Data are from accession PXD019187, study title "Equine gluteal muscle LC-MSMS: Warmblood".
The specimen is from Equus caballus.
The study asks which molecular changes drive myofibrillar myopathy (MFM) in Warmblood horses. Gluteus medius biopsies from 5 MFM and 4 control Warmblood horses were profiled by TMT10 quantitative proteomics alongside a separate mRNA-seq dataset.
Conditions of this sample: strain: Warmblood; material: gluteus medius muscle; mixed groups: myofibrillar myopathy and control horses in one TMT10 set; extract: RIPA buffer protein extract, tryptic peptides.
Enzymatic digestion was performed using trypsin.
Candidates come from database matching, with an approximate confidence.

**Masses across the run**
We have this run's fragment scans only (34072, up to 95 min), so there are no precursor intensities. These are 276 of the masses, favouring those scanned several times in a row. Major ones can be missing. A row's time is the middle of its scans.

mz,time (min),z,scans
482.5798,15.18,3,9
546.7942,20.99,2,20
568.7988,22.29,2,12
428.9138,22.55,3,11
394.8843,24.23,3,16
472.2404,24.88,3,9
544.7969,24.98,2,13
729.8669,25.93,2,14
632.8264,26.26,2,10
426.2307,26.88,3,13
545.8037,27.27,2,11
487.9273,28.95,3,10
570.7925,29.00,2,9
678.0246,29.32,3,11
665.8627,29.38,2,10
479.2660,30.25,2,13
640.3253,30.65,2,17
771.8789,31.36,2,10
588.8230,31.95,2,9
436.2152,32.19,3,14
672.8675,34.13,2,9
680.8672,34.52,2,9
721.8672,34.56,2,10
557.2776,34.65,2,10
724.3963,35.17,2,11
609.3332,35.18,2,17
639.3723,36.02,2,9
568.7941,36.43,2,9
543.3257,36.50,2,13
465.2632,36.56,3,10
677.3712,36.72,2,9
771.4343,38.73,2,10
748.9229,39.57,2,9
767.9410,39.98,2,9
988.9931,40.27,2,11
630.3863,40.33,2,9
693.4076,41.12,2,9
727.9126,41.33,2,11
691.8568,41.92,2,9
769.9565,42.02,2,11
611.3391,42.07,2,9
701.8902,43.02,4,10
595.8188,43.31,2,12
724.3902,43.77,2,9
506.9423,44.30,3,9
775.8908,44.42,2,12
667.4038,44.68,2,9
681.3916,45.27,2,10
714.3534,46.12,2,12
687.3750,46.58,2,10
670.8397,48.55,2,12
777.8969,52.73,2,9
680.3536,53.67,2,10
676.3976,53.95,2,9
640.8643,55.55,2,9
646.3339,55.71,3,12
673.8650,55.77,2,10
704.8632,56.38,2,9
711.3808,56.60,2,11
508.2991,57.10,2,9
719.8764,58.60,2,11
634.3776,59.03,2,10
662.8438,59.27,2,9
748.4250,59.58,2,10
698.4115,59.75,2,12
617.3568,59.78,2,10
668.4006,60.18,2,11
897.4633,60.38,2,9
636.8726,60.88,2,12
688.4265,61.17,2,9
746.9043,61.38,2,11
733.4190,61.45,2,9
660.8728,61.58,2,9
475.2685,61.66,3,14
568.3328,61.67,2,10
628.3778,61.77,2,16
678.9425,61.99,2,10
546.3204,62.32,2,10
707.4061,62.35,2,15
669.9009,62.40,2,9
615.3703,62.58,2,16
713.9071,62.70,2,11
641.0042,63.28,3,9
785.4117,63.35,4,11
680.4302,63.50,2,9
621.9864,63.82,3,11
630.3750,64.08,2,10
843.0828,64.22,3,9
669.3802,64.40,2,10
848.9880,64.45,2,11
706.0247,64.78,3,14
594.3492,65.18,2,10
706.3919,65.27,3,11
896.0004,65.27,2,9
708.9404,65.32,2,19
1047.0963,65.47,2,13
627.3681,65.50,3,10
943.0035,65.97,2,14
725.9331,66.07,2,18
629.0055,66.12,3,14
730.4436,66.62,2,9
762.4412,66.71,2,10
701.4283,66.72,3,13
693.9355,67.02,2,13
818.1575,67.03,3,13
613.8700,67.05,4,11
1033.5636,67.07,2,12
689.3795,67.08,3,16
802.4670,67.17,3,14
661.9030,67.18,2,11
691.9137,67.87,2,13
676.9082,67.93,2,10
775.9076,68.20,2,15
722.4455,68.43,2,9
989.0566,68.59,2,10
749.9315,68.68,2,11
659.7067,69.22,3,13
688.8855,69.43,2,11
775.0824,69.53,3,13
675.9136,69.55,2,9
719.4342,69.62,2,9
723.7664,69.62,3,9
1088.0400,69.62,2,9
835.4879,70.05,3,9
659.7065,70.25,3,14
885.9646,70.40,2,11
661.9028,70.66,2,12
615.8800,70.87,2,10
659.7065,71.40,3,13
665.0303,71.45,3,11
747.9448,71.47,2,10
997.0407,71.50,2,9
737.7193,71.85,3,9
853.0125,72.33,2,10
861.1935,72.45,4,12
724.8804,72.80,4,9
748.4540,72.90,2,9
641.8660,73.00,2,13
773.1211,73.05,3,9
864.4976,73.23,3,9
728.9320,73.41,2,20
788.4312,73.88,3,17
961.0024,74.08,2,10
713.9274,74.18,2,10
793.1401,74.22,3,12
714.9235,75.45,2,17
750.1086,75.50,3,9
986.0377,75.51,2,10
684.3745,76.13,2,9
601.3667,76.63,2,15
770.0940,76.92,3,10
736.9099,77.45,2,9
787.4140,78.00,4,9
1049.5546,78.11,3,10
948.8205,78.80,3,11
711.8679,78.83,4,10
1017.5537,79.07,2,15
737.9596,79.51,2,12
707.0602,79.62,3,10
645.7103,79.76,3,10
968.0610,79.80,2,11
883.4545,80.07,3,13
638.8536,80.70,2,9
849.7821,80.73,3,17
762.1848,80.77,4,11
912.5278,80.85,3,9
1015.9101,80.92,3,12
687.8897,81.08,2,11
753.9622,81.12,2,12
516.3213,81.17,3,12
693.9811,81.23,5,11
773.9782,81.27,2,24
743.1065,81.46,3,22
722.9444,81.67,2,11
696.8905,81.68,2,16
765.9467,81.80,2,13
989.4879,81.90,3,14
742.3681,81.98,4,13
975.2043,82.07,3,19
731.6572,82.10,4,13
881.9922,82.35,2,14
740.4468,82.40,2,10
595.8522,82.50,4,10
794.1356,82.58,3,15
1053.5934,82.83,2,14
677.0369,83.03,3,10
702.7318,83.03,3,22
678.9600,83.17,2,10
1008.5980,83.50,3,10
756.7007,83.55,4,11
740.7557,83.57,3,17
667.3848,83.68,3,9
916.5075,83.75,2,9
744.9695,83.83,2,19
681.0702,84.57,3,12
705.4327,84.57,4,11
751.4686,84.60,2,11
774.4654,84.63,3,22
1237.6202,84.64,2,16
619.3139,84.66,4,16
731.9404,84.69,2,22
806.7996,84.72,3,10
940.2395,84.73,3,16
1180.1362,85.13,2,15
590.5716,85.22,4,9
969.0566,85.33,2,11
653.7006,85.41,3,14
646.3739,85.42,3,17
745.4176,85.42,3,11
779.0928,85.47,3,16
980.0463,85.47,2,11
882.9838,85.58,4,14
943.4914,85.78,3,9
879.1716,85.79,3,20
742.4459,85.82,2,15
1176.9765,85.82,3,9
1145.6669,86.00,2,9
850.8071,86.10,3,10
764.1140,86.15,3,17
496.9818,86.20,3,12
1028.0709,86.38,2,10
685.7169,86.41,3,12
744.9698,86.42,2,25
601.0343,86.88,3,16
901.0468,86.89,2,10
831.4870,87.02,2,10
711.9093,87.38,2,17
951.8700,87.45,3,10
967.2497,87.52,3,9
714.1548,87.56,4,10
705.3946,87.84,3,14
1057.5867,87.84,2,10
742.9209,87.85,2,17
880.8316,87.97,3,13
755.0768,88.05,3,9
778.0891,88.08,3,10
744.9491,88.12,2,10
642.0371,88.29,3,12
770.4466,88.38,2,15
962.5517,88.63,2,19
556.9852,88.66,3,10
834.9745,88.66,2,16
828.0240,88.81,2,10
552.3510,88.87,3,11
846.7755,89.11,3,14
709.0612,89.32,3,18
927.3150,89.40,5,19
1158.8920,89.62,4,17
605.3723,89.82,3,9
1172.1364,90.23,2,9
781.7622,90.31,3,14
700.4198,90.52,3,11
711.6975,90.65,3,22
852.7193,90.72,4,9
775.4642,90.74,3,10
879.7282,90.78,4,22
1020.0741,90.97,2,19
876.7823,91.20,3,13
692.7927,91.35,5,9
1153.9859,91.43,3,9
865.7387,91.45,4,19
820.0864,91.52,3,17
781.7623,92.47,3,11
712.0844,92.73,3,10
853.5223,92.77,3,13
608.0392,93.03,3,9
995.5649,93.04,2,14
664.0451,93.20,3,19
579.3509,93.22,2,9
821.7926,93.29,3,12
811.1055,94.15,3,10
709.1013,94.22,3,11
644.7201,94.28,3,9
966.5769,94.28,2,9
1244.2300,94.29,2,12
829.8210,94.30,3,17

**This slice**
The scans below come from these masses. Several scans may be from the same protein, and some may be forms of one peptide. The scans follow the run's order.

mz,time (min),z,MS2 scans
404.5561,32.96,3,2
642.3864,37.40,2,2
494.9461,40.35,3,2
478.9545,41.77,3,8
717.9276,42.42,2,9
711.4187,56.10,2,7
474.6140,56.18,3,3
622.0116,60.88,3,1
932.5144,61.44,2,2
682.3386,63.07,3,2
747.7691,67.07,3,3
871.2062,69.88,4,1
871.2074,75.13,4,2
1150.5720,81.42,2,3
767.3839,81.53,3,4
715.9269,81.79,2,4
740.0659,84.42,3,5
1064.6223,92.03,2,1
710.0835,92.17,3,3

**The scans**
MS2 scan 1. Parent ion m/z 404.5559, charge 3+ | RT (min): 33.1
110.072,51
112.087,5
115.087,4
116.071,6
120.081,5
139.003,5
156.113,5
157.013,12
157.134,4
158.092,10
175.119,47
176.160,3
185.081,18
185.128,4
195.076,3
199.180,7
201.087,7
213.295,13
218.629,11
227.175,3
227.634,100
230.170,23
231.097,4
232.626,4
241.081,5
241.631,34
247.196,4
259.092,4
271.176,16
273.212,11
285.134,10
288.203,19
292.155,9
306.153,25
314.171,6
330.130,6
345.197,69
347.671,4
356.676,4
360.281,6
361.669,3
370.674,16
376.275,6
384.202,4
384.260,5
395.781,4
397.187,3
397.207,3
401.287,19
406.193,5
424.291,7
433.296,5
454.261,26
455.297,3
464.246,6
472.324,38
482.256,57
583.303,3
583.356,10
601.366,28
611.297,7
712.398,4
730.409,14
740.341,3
Ions assigned: immonium H (110.07), immonium R-NH3 (112.09), AL-CO internal (157.13), y1-NH3 (158.09), y1 (175.12), AL internal (185.13), LI-CO internal (199.18), EA internal (201.09), LI internal (227.18), whole tag (230.17), EE-CO internal (231.10), b2-H2O++ (232.63), EE-H2O internal (241.08), b2++ (241.63), EE internal (259.09), y2-NH3 (271.18), y2 (288.20), b3++ (306.15), EAL internal (314.17), EEA internal (330.13), b1 (345.20), b4-H2O++ (361.67), b4++ (370.67), y3-NH3 (384.26), b5-H2O++ (397.19), y3 (401.29), b5++ (406.19), a2 (454.26), y4-NH3 (455.30), b2-H2O (464.25), y4 (472.32), b2 (482.26), a3 (583.30), y5-H2O (583.36), y5 (601.37), b3 (611.30), y6-H2O (712.40), y6 (730.41), b4 (740.34)
Suggested sequence: [+229.1629]-DHEEALIR
Assignment confidence: confident
Next best: none
From: CD34 molecule (CD34, F6S1S0)

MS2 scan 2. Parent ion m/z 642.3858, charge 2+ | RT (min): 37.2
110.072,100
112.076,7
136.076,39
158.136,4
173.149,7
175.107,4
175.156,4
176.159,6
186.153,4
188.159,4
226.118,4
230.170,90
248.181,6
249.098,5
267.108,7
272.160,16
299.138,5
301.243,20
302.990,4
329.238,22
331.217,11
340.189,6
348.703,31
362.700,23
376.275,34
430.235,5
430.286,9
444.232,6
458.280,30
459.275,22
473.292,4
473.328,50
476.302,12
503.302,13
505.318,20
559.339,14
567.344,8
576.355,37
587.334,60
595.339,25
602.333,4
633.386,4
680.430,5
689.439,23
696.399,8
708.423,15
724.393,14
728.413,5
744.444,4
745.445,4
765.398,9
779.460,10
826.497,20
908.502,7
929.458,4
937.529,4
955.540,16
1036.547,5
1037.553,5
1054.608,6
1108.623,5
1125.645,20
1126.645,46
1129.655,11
Ions assigned: immonium H (110.07), whole tag (230.17), EH-H2O internal (249.10), EH internal (267.11), a1 (301.24), b1 (329.24), y1 (376.28), a2 (430.29), b2 (458.28), y2 (505.32), a3 (567.34), y3 (576.36), b3 (595.34), precursor-H2O++ (633.39), a4 (680.43), y4 (689.44), b4 (708.42), b5 (779.46), y5 (826.50), b6 (908.50), y6-H2O (937.53), y6 (955.54)
Suggested sequence: [+229.1629]-VEHLAEK[+229.1629]
Assignment confidence: confident
Next best: none
From: F-actin cross-linking protein (ACTN2, F6R1M6)

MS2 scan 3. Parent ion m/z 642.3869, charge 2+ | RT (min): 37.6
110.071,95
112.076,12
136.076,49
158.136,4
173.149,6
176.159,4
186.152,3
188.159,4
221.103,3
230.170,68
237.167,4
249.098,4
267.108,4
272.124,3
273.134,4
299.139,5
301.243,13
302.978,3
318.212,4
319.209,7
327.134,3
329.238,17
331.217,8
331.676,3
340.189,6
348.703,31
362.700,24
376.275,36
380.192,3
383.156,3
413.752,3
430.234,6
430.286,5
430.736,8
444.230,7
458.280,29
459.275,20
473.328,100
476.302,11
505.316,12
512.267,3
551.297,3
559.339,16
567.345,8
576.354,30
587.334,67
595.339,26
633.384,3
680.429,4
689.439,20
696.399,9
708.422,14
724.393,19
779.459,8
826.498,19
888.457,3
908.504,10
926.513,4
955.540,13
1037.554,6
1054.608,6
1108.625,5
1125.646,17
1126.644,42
Same precursor as scan 2 and at about the same time. Shared peaks include scan 2's b5, b6, y1, y2, y3, y4, y5 and y6.
Ions assigned: immonium H (110.07), whole tag (230.17), a1 (301.24), b1 (329.24), y1 (376.28), EHL internal (380.19), y5++ (413.75), a2 (430.29), b2 (458.28), y2 (505.32), a3 (567.35), y3 (576.35), b3 (595.34), precursor-H2O++ (633.38), a4 (680.43), y4 (689.44), b4 (708.42), b5 (779.46), y5 (826.50), b6 (908.50), y6 (955.54)
Suggested sequence: [+229.1629]-VEHLAEK[+229.1629]
Assignment confidence: confident
Next best: none
From: F-actin cross-linking protein (ACTN2, F6R1M6)

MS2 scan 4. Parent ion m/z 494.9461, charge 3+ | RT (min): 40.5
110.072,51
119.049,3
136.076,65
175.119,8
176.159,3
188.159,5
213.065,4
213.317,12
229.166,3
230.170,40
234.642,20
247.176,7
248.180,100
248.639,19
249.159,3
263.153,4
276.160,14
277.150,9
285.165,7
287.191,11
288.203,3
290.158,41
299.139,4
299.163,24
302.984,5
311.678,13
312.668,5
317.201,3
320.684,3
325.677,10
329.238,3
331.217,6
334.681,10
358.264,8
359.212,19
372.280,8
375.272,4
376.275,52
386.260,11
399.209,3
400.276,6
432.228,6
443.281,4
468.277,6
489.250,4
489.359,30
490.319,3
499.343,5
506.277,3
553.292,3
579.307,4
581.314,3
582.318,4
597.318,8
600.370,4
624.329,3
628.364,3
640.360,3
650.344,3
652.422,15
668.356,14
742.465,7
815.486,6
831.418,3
Ions assigned: no assignments
Suggested sequence: no reliable match

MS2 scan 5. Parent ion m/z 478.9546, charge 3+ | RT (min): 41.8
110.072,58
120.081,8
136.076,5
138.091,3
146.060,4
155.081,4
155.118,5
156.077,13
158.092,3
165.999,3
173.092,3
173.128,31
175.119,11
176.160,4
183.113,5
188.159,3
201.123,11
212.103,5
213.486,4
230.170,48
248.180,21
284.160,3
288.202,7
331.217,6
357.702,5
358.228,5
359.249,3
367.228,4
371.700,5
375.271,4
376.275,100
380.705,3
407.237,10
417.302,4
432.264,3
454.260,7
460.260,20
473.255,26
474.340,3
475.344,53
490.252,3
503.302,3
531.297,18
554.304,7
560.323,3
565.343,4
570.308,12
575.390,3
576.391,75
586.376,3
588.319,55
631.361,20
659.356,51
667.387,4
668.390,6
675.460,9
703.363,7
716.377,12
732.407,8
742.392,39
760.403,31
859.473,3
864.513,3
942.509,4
Ions assigned: AT-H2O internal (155.08), AT internal (173.09), TV-CO internal (173.13), TV-H2O internal (183.11), TV internal (201.12), whole tag (230.17), b1 (331.22), y1-NH3 (359.25), y1 (376.28), a2 (432.26), b2 (460.26), y2 (475.34), a3 (503.30), b3 (531.30), a4 (560.32), b4-H2O (570.31), y3 (576.39), b4 (588.32), a5 (631.36), b5 (659.36), y4 (675.46), a6 (732.41), b6-H2O (742.39), b6 (760.40), b7 (859.47), b8-H2O (942.51)
Suggested sequence: [+229.1629]-TEAGATVTVK[+229.1629]
Assignment confidence: confident
Next best: none
From: Myosin-1 (MYH1, Q8MJV0)

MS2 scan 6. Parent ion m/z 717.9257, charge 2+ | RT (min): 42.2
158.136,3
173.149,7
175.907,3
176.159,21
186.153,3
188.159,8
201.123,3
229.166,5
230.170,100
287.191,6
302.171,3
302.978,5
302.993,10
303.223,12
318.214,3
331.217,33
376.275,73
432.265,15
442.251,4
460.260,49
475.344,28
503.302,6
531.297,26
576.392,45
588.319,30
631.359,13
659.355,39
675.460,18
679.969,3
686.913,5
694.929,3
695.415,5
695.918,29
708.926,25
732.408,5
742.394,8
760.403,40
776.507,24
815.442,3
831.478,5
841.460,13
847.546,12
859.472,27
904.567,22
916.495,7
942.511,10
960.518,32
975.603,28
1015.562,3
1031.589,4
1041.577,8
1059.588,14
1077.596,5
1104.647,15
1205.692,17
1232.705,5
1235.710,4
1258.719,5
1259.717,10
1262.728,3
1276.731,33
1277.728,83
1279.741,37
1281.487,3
The same neutral mass as scan 5, in a different charge state and at about the same time. Recurring here: scan 5's b4, b5, b6, b7, y1, y2, y3 and y4.
Ions assigned: TV internal (201.12), whole tag (230.17), TVT internal (302.17), a1 (303.22), b1 (331.22), y1 (376.28), a2 (432.27), b2-H2O (442.25), b2 (460.26), y2 (475.34), a3 (503.30), b3 (531.30), y3 (576.39), b4 (588.32), a5 (631.36), b5 (659.36), y4 (675.46), precursor-H2O++ (708.93), a6 (732.41), b6-H2O (742.39), b6 (760.40), y5 (776.51), a7 (831.48), b7-H2O (841.46), y6 (847.55), b7 (859.47), y7 (904.57), b8-H2O (942.51), b8 (960.52), y8 (975.60), a9 (1031.59), b9-H2O (1041.58), b9 (1059.59), y9 (1104.65)
Suggested sequence: [+229.1629]-TEAGATVTVK[+229.1629]
Assignment confidence: confident
Next best: none
From: Myosin-1 (MYH1, Q8MJV0)

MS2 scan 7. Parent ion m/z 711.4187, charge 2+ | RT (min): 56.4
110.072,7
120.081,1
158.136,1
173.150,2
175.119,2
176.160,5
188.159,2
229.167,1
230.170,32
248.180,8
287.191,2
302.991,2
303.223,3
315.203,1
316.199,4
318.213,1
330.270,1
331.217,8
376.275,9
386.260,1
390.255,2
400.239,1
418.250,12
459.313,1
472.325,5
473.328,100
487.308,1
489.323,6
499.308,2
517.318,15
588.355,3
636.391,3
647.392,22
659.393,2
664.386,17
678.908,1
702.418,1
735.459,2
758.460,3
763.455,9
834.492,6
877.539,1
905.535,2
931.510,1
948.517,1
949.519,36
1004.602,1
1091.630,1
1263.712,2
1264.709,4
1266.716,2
Ions assigned: immonium F (120.08), whole tag (230.17), a1 (303.22), b1 (331.22), y1 (376.28), a2 (390.26), b2-H2O (400.24), b2 (418.25), y2 (473.33), a3 (489.32), b3-H2O (499.31), b3 (517.32), y3 (588.36), a4 (636.39), y4 (659.39), b4 (664.39), precursor-H2O++ (702.42), a5 (735.46), y5 (758.46), b5 (763.46), b6 (834.49), y6 (905.54), b7-H2O (931.51), b7 (949.52), y7 (1004.60), y8 (1091.63)
Suggested sequence: [+229.1629]-TSVFVADPK[+229.1629]
Assignment confidence: confident
Next best: none
From: Myosin-1 (MYH1, Q8MJV0)

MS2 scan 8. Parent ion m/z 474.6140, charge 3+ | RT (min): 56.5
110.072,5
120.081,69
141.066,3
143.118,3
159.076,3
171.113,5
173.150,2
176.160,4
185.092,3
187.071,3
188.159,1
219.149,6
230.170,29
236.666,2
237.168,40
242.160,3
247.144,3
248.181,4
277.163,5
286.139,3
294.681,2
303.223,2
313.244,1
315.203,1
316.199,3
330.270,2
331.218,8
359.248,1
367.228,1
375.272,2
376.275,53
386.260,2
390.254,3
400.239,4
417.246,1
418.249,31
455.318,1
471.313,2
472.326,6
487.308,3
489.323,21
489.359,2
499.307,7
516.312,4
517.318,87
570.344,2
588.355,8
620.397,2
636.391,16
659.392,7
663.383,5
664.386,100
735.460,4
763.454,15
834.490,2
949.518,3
The same neutral mass as scan 7, at another charge and at about the same time. The peaks in common include that scan's b3, b4, b5, b6, b7, y1, y3 and y4.
Ions assigned: immonium F (120.08), VA-CO internal (143.12), AD-CO internal (159.08), VA internal (171.11), AD internal (187.07), VF-CO internal (219.15), whole tag (230.17), y2++ (237.17), VF internal (247.14), VAD internal (286.14), y3++ (294.68), a1 (303.22), b1 (331.22), y1-NH3 (359.25), y1 (376.28), a2 (390.25), b2-H2O (400.24), VFVA internal (417.25), b2 (418.25), y2-H2O (455.32), a3 (489.32), b3-H2O (499.31), b3 (517.32), y3-H2O (570.34), y3 (588.36), a4 (636.39), y4 (659.39), b4 (664.39), a5 (735.46), b5 (763.45), b6 (834.49), b7 (949.52)
Suggested sequence: [+229.1629]-TSVFVADPK[+229.1629]
Assignment confidence: confident
Next best: none
From: Myosin-1 (MYH1, Q8MJV0)

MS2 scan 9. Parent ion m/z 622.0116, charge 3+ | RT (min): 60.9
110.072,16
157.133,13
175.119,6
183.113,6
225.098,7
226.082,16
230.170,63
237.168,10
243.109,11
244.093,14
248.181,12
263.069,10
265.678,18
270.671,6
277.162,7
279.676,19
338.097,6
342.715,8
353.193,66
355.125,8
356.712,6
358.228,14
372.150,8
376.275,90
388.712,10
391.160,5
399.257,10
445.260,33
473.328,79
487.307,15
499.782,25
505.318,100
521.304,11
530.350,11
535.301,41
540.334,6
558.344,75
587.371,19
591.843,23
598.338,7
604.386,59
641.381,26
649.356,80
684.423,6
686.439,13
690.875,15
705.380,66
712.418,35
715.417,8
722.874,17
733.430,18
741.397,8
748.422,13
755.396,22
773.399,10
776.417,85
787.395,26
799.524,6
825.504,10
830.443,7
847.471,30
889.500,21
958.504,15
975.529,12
Ions assigned: NE-H2O internal (226.08), whole tag (230.17), QN internal (243.11), NE internal (244.09), b1 (358.23), QNE internal (372.15), y1 (376.28), b2 (445.26), y2-H2O (487.31), y2 (505.32), a3 (530.35), b3-H2O (540.33), b3 (558.34), y3 (604.39), b4-CH4SO (641.38), b4 (705.38), b5-CH4SO (712.42), y4-H2O (715.42), y4 (733.43), a5 (748.42), b5 (776.42), b6-CH4SO (825.50), y5-NH3 (830.44), y5 (847.47), b6 (889.50), y6-NH3 (958.50), y6 (975.53)
Suggested sequence: [+229.1629]-QSIM[+15.9949]AIQNEVEK[+229.1629]
Assignment confidence: confident
Next best: none
From: F-actin cross-linking protein (ACTN2, F6R1M6)

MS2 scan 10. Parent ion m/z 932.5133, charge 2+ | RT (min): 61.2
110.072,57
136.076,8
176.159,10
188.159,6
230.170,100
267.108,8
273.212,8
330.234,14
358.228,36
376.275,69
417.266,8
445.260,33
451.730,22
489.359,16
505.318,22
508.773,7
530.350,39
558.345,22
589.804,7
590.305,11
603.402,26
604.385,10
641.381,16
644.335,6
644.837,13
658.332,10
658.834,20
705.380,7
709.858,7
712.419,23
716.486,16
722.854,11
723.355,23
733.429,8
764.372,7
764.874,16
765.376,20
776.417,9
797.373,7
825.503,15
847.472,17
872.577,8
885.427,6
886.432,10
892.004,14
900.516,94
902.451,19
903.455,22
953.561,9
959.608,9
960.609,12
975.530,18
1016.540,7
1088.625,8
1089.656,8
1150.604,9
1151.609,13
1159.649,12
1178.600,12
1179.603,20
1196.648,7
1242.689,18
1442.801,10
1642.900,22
Same neutral mass as scan 9, at another charge and at about the same time. Shared peaks include scan 9's b4, b5, y1, y2, y3, y4, y5 and y6.
Ions assigned: whole tag (230.17), a1 (330.23), b1 (358.23), y1 (376.28), a2 (417.27), b2 (445.26), y2 (505.32), a3 (530.35), b3 (558.35), y3 (604.39), b4-CH4SO (641.38), y9-H2O++ (644.84), b4 (705.38), b5-CH4SO (712.42), y4 (733.43), b5 (776.42), b6-CH4SO (825.50), y5 (847.47), precursor-CH4SO++ (900.52), b7-CH4SO (953.56), y6 (975.53), y8 (1159.65), b9-CH4SO (1196.65), y9-CH4SO (1242.69), y11-CH4SO (1442.80)
Suggested sequence: [+229.1629]-QSIM[+15.9949]AIQNEVEK[+229.1629]
Assignment confidence: confident
Next best: none
From: F-actin cross-linking protein (ACTN2, F6R1M6)
Looks chimeric with: [+229.1629]-TREGNDLYHEM[+15.9949]IESGVINLK[+229.1629] [z=3] - y2 (489.36), y3 (603.40), y4 (716.49), y6 (872.58), b6 (902.45), y7 (959.61), b8 (1178.60)

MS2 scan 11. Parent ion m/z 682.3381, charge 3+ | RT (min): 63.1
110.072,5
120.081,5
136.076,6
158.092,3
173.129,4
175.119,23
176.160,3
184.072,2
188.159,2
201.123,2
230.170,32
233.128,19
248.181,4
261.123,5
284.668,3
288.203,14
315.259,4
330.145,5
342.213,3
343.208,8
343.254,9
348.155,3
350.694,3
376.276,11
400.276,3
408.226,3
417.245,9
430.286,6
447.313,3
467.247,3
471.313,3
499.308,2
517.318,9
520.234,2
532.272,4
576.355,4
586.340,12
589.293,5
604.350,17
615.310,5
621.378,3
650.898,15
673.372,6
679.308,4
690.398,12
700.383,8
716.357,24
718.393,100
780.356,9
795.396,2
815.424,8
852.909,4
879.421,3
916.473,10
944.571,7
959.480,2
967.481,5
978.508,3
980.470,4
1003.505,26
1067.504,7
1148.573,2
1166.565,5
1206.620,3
Ions assigned: immonium Y (136.08), y1-NH3 (158.09), TV-CO internal (173.13), y1 (175.12), TV internal (201.12), whole tag (230.17), PY-CO internal (233.13), PY internal (261.12), y2 (288.20), a1 (315.26), PYS-H2O internal (330.15), b1 (343.25), PYS internal (348.16), y3 (417.25), b2 (430.29), b3-H2O (499.31), b3 (517.32), y4 (532.27), a4 (576.36), b4-H2O (586.34), b4 (604.35), y5-CH4SO (615.31), y5 (679.31), a5 (690.40), b5-H2O (700.38), y6-CH4SO (716.36), b5 (718.39), y6 (780.36), y7-CH4SO (815.42), y7 (879.42), y8-CH4SO (916.47), b7 (978.51), y8 (980.47), y9-CH4SO (1003.51), y9 (1067.50), b9-H2O (1148.57), y10-CH4SO (1166.57)
Suggested sequence: [+229.1629]-ISSSNPYSTVTM[+15.9949]DELR
Assignment confidence: confident
Next best: none
From: F-actin cross-linking protein (ACTN2, F6R1M6)

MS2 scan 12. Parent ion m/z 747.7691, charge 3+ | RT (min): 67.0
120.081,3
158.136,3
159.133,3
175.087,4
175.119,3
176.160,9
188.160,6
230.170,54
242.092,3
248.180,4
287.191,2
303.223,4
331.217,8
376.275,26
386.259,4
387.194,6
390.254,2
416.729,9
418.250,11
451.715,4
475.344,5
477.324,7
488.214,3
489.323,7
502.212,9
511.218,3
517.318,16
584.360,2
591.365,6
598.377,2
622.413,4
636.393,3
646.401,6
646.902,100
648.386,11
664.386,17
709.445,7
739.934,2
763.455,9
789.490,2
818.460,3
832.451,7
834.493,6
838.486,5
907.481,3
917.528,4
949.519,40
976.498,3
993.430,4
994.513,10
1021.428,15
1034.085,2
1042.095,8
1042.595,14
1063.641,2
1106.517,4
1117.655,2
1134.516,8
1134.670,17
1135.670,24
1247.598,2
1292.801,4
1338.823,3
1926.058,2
Against scan 7, this peptide measures about 819.46 Da heavier. Recurring here: scan 7's b1, b2, b3, b4, b5, b6, b7 and y1. Moved by the same mass: that scan's y2 to 1292.80 (y7 here).
Ions assigned: immonium F (120.08), whole tag (230.17), a1 (303.22), b1 (331.22), y1 (376.28), a2 (390.25), b2 (418.25), y2 (475.34), a3 (489.32), b3 (517.32), PK[+229.1629]E internal (584.36), y6++ (598.38), y3 (622.41), a4 (636.39), y7++ (646.90), b4 (664.39), y4 (709.45), y9++ (739.93), b5 (763.46), PK[+229.1629]ESF internal (818.46), b6 (834.49), y5 (838.49), PK[+229.1629]ESFV internal (917.53), b7 (949.52), y7 (1292.80)
Suggested sequence: [+229.1629]-TSVFVADPK[+229.1629]ESFVK[+229.1629]
Assignment confidence: confident
Next best: none
From: Myosin-1 (MYH1, Q8MJV0)

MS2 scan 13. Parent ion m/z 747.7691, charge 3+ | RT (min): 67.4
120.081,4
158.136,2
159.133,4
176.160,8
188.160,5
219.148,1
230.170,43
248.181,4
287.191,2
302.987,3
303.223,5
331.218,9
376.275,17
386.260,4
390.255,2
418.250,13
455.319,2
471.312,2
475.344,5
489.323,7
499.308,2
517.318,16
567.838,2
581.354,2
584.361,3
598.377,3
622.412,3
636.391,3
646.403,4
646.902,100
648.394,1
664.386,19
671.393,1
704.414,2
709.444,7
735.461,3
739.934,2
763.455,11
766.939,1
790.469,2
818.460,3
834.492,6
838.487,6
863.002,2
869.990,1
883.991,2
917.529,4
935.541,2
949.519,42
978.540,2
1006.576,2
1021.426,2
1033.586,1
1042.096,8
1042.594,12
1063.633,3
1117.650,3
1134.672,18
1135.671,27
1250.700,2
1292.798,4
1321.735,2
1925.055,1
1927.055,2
Same precursor as scan 12 and at about the same time. Recurring here: scan 12's y2, y3, y4, y5, y6++, y7, y7++ and y9++.
Ions assigned: immonium F (120.08), whole tag (230.17), a1 (303.22), b1 (331.22), y1 (376.28), a2 (390.26), b2 (418.25), PK[+229.1629] internal (455.32), y2 (475.34), a3 (489.32), b3-H2O (499.31), b3 (517.32), PK[+229.1629]E internal (584.36), y6++ (598.38), y3 (622.41), a4 (636.39), y7++ (646.90), b4 (664.39), PK[+229.1629]ES internal (671.39), y8++ (704.41), y4 (709.44), a5 (735.46), y9++ (739.93), b5 (763.46), b10++ (766.94), PK[+229.1629]ESF internal (818.46), b6 (834.49), y5 (838.49), y11++ (863.00), b12++ (883.99), PK[+229.1629]ESFV internal (917.53), b7 (949.52), y7 (1292.80)
Suggested sequence: [+229.1629]-TSVFVADPK[+229.1629]ESFVK[+229.1629]
Assignment confidence: confident
Next best: none
From: Myosin-1 (MYH1, Q8MJV0)

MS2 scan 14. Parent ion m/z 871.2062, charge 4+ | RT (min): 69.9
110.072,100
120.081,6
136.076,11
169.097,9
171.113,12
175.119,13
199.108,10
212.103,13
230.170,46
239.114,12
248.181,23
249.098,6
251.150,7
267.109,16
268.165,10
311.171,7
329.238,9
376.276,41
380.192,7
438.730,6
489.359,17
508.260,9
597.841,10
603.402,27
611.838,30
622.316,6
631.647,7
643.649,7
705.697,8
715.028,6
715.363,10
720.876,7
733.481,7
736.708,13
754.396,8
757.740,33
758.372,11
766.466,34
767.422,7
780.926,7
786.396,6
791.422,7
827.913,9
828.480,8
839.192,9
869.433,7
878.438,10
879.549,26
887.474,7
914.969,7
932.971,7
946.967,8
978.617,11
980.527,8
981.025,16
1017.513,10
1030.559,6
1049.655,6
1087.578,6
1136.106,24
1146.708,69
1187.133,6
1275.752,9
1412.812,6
Ions assigned: immonium H (110.07), immonium Y (136.08), PA internal (169.10), AV internal (171.11), whole tag (230.17), TH internal (239.11), HE-H2O internal (249.10), HL internal (251.15), HE internal (267.11), PAV internal (268.17), y1 (376.28), LHE internal (380.19), y2 (489.36), b2 (508.26), y3 (603.40), b6++ (611.84), b8++ (720.88), y4 (766.47), b9++ (786.40), y5 (879.55), y7 (1049.66), y8 (1146.71), y9 (1275.75), y10 (1412.81)
Suggested sequence: [+229.1629]-YDK[+229.1629]IEDM[+15.9949]AMM[+15.9949]THLHEPAVLYNLK[+229.1629]
Assignment confidence: likely
Next best: [+229.1629]-YDK[+229.1629]IEDM[+15.9949]AM[+15.9949]MTHLHEPAVLYNLK[+229.1629] (unlikely); [+229.1629]-YDK[+229.1629]IEDMAM[+15.9949]M[+15.9949]THLHEPAVLYNLK[+229.1629] (unlikely)
From: Myosin-1 (MYH1, Q8MJV0) (or a close relative)

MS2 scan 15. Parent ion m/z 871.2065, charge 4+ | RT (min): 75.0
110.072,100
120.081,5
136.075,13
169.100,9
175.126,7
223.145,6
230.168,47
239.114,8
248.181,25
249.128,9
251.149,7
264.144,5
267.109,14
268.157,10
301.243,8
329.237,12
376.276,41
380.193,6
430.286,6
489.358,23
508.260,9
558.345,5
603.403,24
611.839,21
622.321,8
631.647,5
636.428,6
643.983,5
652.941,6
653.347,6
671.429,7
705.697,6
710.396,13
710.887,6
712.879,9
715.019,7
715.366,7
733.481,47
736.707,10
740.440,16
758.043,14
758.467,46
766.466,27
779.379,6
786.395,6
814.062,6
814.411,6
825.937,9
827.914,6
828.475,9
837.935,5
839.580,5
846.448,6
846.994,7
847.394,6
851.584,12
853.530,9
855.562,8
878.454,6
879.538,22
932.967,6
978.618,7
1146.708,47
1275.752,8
Ions assigned: immonium H (110.07), immonium Y (136.08), whole tag (230.17), TH internal (239.11), HL internal (251.15), HE internal (267.11), y1 (376.28), LHE internal (380.19), y2 (489.36), b2 (508.26), y3 (603.40), b6++ (611.84), b8++ (712.88), y4 (766.47), b15+++ (779.38), b9++ (786.40), y8 (1146.71), y9 (1275.75)
Suggested sequence: [+229.1629]-YDK[+229.1629]IEDMAM[+15.9949]M[+15.9949]THLHEPAVLYNLK[+229.1629]
Assignment confidence: probable
Next best: [+229.1629]-YDK[+229.1629]IEDM[+15.9949]AMM[+15.9949]THLHEPAVLYNLK[+229.1629] (unlikely)
From: Myosin-1 (MYH1, Q8MJV0) (or a close relative)

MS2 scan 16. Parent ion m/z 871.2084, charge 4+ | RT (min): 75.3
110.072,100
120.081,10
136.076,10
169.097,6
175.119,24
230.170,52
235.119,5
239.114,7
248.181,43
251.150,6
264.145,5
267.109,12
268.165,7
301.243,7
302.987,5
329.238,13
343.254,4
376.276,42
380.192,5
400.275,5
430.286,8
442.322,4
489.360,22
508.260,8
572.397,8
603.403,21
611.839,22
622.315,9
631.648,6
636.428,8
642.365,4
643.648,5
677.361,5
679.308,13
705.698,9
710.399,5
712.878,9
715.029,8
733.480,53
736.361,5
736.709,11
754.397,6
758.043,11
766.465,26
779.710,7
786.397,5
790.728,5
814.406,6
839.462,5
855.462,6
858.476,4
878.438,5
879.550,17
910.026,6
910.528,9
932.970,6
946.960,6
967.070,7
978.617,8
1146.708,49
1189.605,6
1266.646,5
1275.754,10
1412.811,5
Same precursor as scan 15 and at about the same time. Recurring here: scan 15's b8++, b9++, y1, y2, y3, y4, y8 and y9.
Ions assigned: immonium H (110.07), immonium Y (136.08), PA internal (169.10), whole tag (230.17), TH internal (239.11), HL internal (251.15), HE internal (267.11), PAV internal (268.17), y1 (376.28), LHE internal (380.19), y2 (489.36), b2 (508.26), y3 (603.40), b6++ (611.84), b7++ (677.36), b8++ (712.88), b14+++ (736.36), y4 (766.47), b9++ (786.40), y5 (879.55), y8 (1146.71), y9 (1275.75), y10 (1412.81)
Suggested sequence: [+229.1629]-YDK[+229.1629]IEDMAM[+15.9949]M[+15.9949]THLHEPAVLYNLK[+229.1629]
Assignment confidence: confident
Next best: none
From: Myosin-1 (MYH1, Q8MJV0) (or a close relative)

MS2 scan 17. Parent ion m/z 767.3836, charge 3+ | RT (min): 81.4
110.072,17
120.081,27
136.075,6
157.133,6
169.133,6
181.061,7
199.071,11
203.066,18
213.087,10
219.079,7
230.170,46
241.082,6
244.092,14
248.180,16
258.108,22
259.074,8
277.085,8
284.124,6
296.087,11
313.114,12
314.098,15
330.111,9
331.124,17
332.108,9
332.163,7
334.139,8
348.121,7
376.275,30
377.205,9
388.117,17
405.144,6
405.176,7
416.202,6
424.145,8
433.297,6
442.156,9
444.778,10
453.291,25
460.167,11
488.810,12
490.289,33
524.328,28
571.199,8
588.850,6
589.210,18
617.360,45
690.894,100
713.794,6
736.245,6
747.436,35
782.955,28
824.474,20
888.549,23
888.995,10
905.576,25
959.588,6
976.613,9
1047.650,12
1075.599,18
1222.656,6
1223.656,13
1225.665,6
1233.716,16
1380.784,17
Ions assigned: immonium F (120.08), immonium Y (136.08), b2-H2O (199.07), SD internal (203.07), M[+15.9949]A internal (219.08), whole tag (230.17), DQ internal (244.09), QE internal (258.11), EM[+15.9949]-H2O internal (259.07), EM[+15.9949] internal (277.09), SDQ-H2O internal (313.11), b3-H2O (314.10), EM[+15.9949]A-H2O internal (330.11), SDQ internal (331.12), b3 (332.11), M[+15.9949]AI internal (332.16), FGE internal (334.14), EM[+15.9949]A internal (348.12), y1 (376.28), QEM[+15.9949] internal (405.14), FGEA internal (405.18), b4-H2O (442.16), y5-NH3++ (444.78), y5++ (453.29), b4 (460.17), y6++ (488.81), y7++ (524.33), b5-H2O (571.20), y8++ (588.85), b5 (589.21), y9++ (617.36), y10++ (690.89), b6 (736.25), y11++ (747.44), y12++ (782.96), y5-NH3 (888.55), y5 (905.58), y6-NH3 (959.59), y6 (976.61), y7 (1047.65), y9 (1233.72), y10 (1380.78)
Suggested sequence: [+42.0106]-SSDQEM[+15.9949]AIFGEAAPYLRK[+229.1629]
Assignment confidence: confident
Next best: none
From: Myosin-1 (MYH1, Q8MJV0) (or a close relative)

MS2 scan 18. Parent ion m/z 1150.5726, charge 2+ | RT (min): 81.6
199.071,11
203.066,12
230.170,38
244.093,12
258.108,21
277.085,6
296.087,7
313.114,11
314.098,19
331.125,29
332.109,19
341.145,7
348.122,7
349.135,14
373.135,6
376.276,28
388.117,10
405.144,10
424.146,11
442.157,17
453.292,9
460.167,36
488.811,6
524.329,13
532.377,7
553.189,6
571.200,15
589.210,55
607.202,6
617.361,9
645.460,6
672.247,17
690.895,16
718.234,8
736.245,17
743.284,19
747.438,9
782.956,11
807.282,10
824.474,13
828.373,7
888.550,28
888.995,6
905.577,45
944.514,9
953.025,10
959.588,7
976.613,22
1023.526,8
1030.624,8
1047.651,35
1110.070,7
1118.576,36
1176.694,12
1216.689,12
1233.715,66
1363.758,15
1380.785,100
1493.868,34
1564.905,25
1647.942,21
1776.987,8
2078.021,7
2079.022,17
The same neutral mass as scan 17, at another charge and at about the same time. The peaks in common include that scan's y6, y7, y9, y9++, y10, y10++, y11++ and y12++.
Ions assigned: b2-H2O (199.07), SD internal (203.07), whole tag (230.17), DQ internal (244.09), QE internal (258.11), EM[+15.9949] internal (277.09), SDQ-H2O internal (313.11), b3-H2O (314.10), SDQ internal (331.13), b3 (332.11), EM[+15.9949]A internal (348.12), DQE internal (373.14), y1 (376.28), QEM[+15.9949] internal (405.14), b4-H2O (442.16), b4 (460.17), y2 (532.38), b5-H2O (571.20), b5 (589.21), y9++ (617.36), y3 (645.46), b6-CH4SO (672.25), y10++ (690.90), b6-H2O (718.23), b6 (736.25), b7-CH4SO (743.28), y11++ (747.44), y12++ (782.96), b7 (807.28), y5-NH3 (888.55), y5 (905.58), y6-NH3 (959.59), y6 (976.61), y7-NH3 (1030.62), y7 (1047.65), precursor-CH4SO++ (1118.58), y8 (1176.69), y9-NH3 (1216.69), y9 (1233.72), y10-NH3 (1363.76), y10 (1380.79), y11 (1493.87), y12 (1564.91), y13-CH4SO (1647.94), y14-CH4SO (1776.99)
Suggested sequence: [+42.0106]-SSDQEM[+15.9949]AIFGEAAPYLRK[+229.1629]
Assignment confidence: confident
Next best: none
From: Myosin-1 (MYH1, Q8MJV0) (or a close relative)

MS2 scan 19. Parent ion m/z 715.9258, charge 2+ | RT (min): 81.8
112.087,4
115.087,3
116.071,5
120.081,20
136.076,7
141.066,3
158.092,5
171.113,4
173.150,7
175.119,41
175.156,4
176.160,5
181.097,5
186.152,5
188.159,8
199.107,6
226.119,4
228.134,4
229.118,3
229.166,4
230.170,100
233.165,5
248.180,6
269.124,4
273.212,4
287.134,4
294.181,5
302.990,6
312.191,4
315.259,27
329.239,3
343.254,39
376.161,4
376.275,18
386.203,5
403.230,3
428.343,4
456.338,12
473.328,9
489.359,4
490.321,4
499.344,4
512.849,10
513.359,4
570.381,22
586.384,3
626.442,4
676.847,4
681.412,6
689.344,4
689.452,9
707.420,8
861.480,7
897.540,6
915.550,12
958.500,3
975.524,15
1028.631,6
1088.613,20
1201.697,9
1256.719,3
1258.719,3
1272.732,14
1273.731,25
Ions assigned: immonium R-NH3 (112.09), immonium F (120.08), y1-NH3 (158.09), PT-CO internal (171.11), y1 (175.12), PT-H2O internal (181.10), PT internal (199.11), LN internal (228.13), VE internal (229.12), whole tag (230.17), y2-NH3 (287.13), PTI-H2O internal (294.18), PTI internal (312.19), a1 (315.26), b1 (343.25), y3-NH3 (386.20), y3 (403.23), a2 (428.34), b2 (456.34), b3 (570.38), precursor-NH3++ (707.42), y7 (861.48), b6-H2O (897.54), b6 (915.55), y8-NH3 (958.50), y8 (975.52), b7 (1028.63), y9 (1088.61)
Suggested sequence: [+229.1629]-LLNFPTIVER
Assignment confidence: confident
Next best: none
From: Guided entry of tail-anchored proteins factor 3, ATPase (GET3, A0A9L0RZ94)

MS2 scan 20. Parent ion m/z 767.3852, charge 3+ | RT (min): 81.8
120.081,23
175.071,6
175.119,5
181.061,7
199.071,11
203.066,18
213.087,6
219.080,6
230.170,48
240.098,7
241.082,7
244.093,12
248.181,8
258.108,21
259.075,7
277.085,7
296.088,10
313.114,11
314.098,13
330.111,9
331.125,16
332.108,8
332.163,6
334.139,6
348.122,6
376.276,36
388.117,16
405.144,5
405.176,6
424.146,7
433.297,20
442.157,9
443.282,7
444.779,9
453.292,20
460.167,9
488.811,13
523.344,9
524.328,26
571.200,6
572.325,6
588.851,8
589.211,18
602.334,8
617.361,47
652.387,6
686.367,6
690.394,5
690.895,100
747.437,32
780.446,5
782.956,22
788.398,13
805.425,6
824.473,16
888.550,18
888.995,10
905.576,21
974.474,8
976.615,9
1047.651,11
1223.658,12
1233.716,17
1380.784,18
The same neutral mass as scan 18, at another charge and at about the same time. Shared peaks include scan 18's y6, y7, y9, y9++, y10, y10++, y11++ and y12++.
Ions assigned: immonium F (120.08), SD-CO internal (175.07), b2-H2O (199.07), SD internal (203.07), M[+15.9949]A internal (219.08), whole tag (230.17), QE-H2O internal (240.10), DQ internal (244.09), QE internal (258.11), EM[+15.9949]-H2O internal (259.08), EM[+15.9949] internal (277.09), SDQ-H2O internal (313.11), b3-H2O (314.10), EM[+15.9949]A-H2O internal (330.11), SDQ internal (331.13), b3 (332.11), M[+15.9949]AI internal (332.16), FGE internal (334.14), EM[+15.9949]A internal (348.12), y1 (376.28), QEM[+15.9949] internal (405.14), FGEA internal (405.18), b4-H2O (442.16), y5-NH3++ (444.78), y5++ (453.29), b4 (460.17), y6++ (488.81), y7++ (524.33), b5-H2O (571.20), y8++ (588.85), b5 (589.21), y9++ (617.36), y10++ (690.90), y11++ (747.44), y12++ (782.96), y5-NH3 (888.55), y5 (905.58), y6 (976.62), y7 (1047.65), y9 (1233.72), y10 (1380.78)
Suggested sequence: [+42.0106]-SSDQEM[+15.9949]AIFGEAAPYLRK[+229.1629]
Assignment confidence: confident
Next best: none
From: Myosin-1 (MYH1, Q8MJV0) (or a close relative)

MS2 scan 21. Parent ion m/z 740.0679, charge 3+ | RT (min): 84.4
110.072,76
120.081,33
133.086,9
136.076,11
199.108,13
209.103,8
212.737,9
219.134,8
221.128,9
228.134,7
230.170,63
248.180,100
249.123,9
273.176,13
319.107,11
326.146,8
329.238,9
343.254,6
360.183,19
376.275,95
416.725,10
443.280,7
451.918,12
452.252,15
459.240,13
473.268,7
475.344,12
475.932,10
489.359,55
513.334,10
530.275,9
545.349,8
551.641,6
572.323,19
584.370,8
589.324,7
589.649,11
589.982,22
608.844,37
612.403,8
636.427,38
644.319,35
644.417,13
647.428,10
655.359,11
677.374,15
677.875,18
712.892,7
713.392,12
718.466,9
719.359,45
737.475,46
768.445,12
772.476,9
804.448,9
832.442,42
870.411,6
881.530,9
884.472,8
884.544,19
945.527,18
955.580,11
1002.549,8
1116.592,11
Ions assigned: immonium F (120.08), immonium Y (136.08), IGG internal (228.13), whole tag (230.17), b1 (329.24), y1 (376.28), b2 (443.28), y2 (489.36), b3 (572.32), y3 (636.43), b4-CH4SO (655.36), b4 (719.36), y4 (737.48), b5-CH4SO (768.45), a5 (804.45), b5 (832.44), b6-CH4SO (881.53), b6 (945.53), b7 (1002.55), b9 (1116.59)
Suggested sequence: [+229.1629]-VNEM[+15.9949]IIGGGMAYTFLK[+229.1629]
Assignment confidence: confident
Next best: none
From: Phosphoglycerate kinase 2 (PGK2, Q8MIF7)

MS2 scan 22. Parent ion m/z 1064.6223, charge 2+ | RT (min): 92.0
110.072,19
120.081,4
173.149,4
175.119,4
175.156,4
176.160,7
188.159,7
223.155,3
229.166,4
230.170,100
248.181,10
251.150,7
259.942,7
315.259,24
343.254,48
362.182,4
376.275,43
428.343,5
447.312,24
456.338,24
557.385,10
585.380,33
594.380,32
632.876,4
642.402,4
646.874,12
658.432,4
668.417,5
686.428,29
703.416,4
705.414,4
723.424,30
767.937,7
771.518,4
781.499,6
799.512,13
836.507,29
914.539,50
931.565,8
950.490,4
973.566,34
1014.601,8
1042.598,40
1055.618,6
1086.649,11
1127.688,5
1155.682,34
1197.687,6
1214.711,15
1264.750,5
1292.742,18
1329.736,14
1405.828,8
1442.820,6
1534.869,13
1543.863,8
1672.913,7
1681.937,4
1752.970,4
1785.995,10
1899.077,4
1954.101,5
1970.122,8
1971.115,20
Ions assigned: immonium H (110.07), immonium F (120.08), LH-CO internal (223.16), whole tag (230.17), LH internal (251.15), a1 (315.26), b1 (343.25), y1 (376.28), a2 (428.34), y2 (447.31), b2 (456.34), a3 (557.39), b3 (585.38), y3 (594.38), b9++ (646.87), a4 (658.43), b4-H2O (668.42), b4 (686.43), b10++ (703.42), y4-H2O (705.41), y4 (723.42), b11++ (767.94), a5 (771.52), b5-H2O (781.50), b5 (799.51), y5 (836.51), b6 (914.54), y6 (973.57), a7 (1014.60), b7 (1042.60), precursor-H2O++ (1055.62), y7 (1086.65), a8 (1127.69), b8 (1155.68), y8-NH3 (1197.69), y8 (1214.71), a9 (1264.75), b9 (1292.74), y9 (1329.74), b10 (1405.83), y10 (1442.82), b11 (1534.87), y11 (1543.86), y12 (1672.91), b12 (1681.94), b13 (1752.97), y13 (1786.00)
Suggested sequence: [+229.1629]-LLETIDQLHLEFAK[+229.1629]
Assignment confidence: confident
Next best: none
From: F-actin cross-linking protein (ACTN2, F6R1M6)

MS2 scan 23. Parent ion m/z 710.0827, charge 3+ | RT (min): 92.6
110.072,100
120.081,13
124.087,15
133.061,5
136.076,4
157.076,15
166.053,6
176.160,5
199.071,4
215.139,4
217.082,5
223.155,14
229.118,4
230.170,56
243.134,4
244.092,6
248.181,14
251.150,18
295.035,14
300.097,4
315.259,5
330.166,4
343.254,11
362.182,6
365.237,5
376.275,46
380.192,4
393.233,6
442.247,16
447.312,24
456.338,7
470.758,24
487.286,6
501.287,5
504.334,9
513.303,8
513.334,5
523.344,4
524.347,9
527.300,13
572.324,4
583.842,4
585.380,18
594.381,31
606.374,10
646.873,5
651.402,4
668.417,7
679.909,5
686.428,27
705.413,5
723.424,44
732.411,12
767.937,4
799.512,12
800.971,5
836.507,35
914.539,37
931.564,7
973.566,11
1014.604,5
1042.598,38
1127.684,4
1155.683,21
The same neutral mass as scan 22, in a different charge state. Recurring here: that scan's b9++, b11++, y1, y2, y3, y4, y5 and y6.
Ions assigned: immonium H (110.07), immonium F (120.08), TI internal (215.14), LH-CO internal (223.16), ID internal (229.12), whole tag (230.17), LE internal (243.13), DQ internal (244.09), LH internal (251.15), a1 (315.26), TID internal (330.17), b1 (343.25), HLE-H2O internal (362.18), y1 (376.28), HLE internal (380.19), y2 (447.31), b2 (456.34), y6++ (487.29), b3 (585.38), y3 (594.38), b9++ (646.87), b4-H2O (668.42), b4 (686.43), y4-H2O (705.41), y4 (723.42), b11++ (767.94), b5 (799.51), y5 (836.51), b6 (914.54), y6 (973.57), a7 (1014.60), b7 (1042.60), a8 (1127.68), b8 (1155.68)
Suggested sequence: [+229.1629]-LLETIDQLHLEFAK[+229.1629]
Assignment confidence: confident
Next best: none
From: F-actin cross-linking protein (ACTN2, F6R1M6)

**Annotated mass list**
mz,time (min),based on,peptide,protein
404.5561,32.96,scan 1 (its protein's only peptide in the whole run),[+229.1629]-DHEEALIR,CD34 (rests on one peptide)
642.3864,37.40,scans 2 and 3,[+229.1629]-VEHLAEK[+229.1629],ACTN2
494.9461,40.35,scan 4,unknown,-
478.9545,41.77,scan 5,[+229.1629]-TEAGATVTVK[+229.1629],MYH1
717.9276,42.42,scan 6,[+229.1629]-TEAGATVTVK[+229.1629],MYH1
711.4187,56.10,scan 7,[+229.1629]-TSVFVADPK[+229.1629],MYH1
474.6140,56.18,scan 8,[+229.1629]-TSVFVADPK[+229.1629],MYH1
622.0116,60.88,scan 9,[+229.1629]-QSIM[+15.9949]AIQNEVEK[+229.1629],ACTN2
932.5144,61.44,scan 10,[+229.1629]-QSIM[+15.9949]AIQNEVEK[+229.1629],ACTN2
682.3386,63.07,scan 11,[+229.1629]-ISSSNPYSTVTM[+15.9949]DELR,ACTN2
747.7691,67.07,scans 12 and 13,[+229.1629]-TSVFVADPK[+229.1629]ESFVK[+229.1629],MYH1
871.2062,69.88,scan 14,[+229.1629]-YDK[+229.1629]IEDM[+15.9949]AMM[+15.9949]THLHEPAVLYNLK[+229.1629] (site uncertain),MYH1 (or a close relative)
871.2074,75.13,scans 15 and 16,[+229.1629]-YDK[+229.1629]IEDMAM[+15.9949]M[+15.9949]THLHEPAVLYNLK[+229.1629],MYH1 (or a close relative)
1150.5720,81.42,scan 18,[+42.0106]-SSDQEM[+15.9949]AIFGEAAPYLRK[+229.1629],MYH1 (or a close relative)
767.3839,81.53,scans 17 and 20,[+42.0106]-SSDQEM[+15.9949]AIFGEAAPYLRK[+229.1629],MYH1 (or a close relative)
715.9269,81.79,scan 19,[+229.1629]-LLNFPTIVER,GET3
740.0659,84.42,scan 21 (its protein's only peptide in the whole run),[+229.1629]-VNEM[+15.9949]IIGGGMAYTFLK[+229.1629],PGK2 (rests on one peptide)
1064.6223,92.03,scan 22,[+229.1629]-LLETIDQLHLEFAK[+229.1629],ACTN2
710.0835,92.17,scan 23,[+229.1629]-LLETIDQLHLEFAK[+229.1629],ACTN2

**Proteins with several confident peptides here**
- Scans 2, 3, 9, 10, 11, 22 and 23: 4 peptides of F-actin cross-linking protein (ACTN2, F6R1M6). These scans cover residues 399-405, 510-523, 573-584 and 593-608 of its 894 residues.
- Scans 5, 6, 7, 8, 12, 13, 14, 15, 16, 17, 18 and 20: 5 peptides of Myosin-1 (MYH1, Q8MJV0). These scans cover residues 2-19, 36-49, 64-73 and 85-107 of its 1938 residues. 2 of the peptides could also come from a close relative.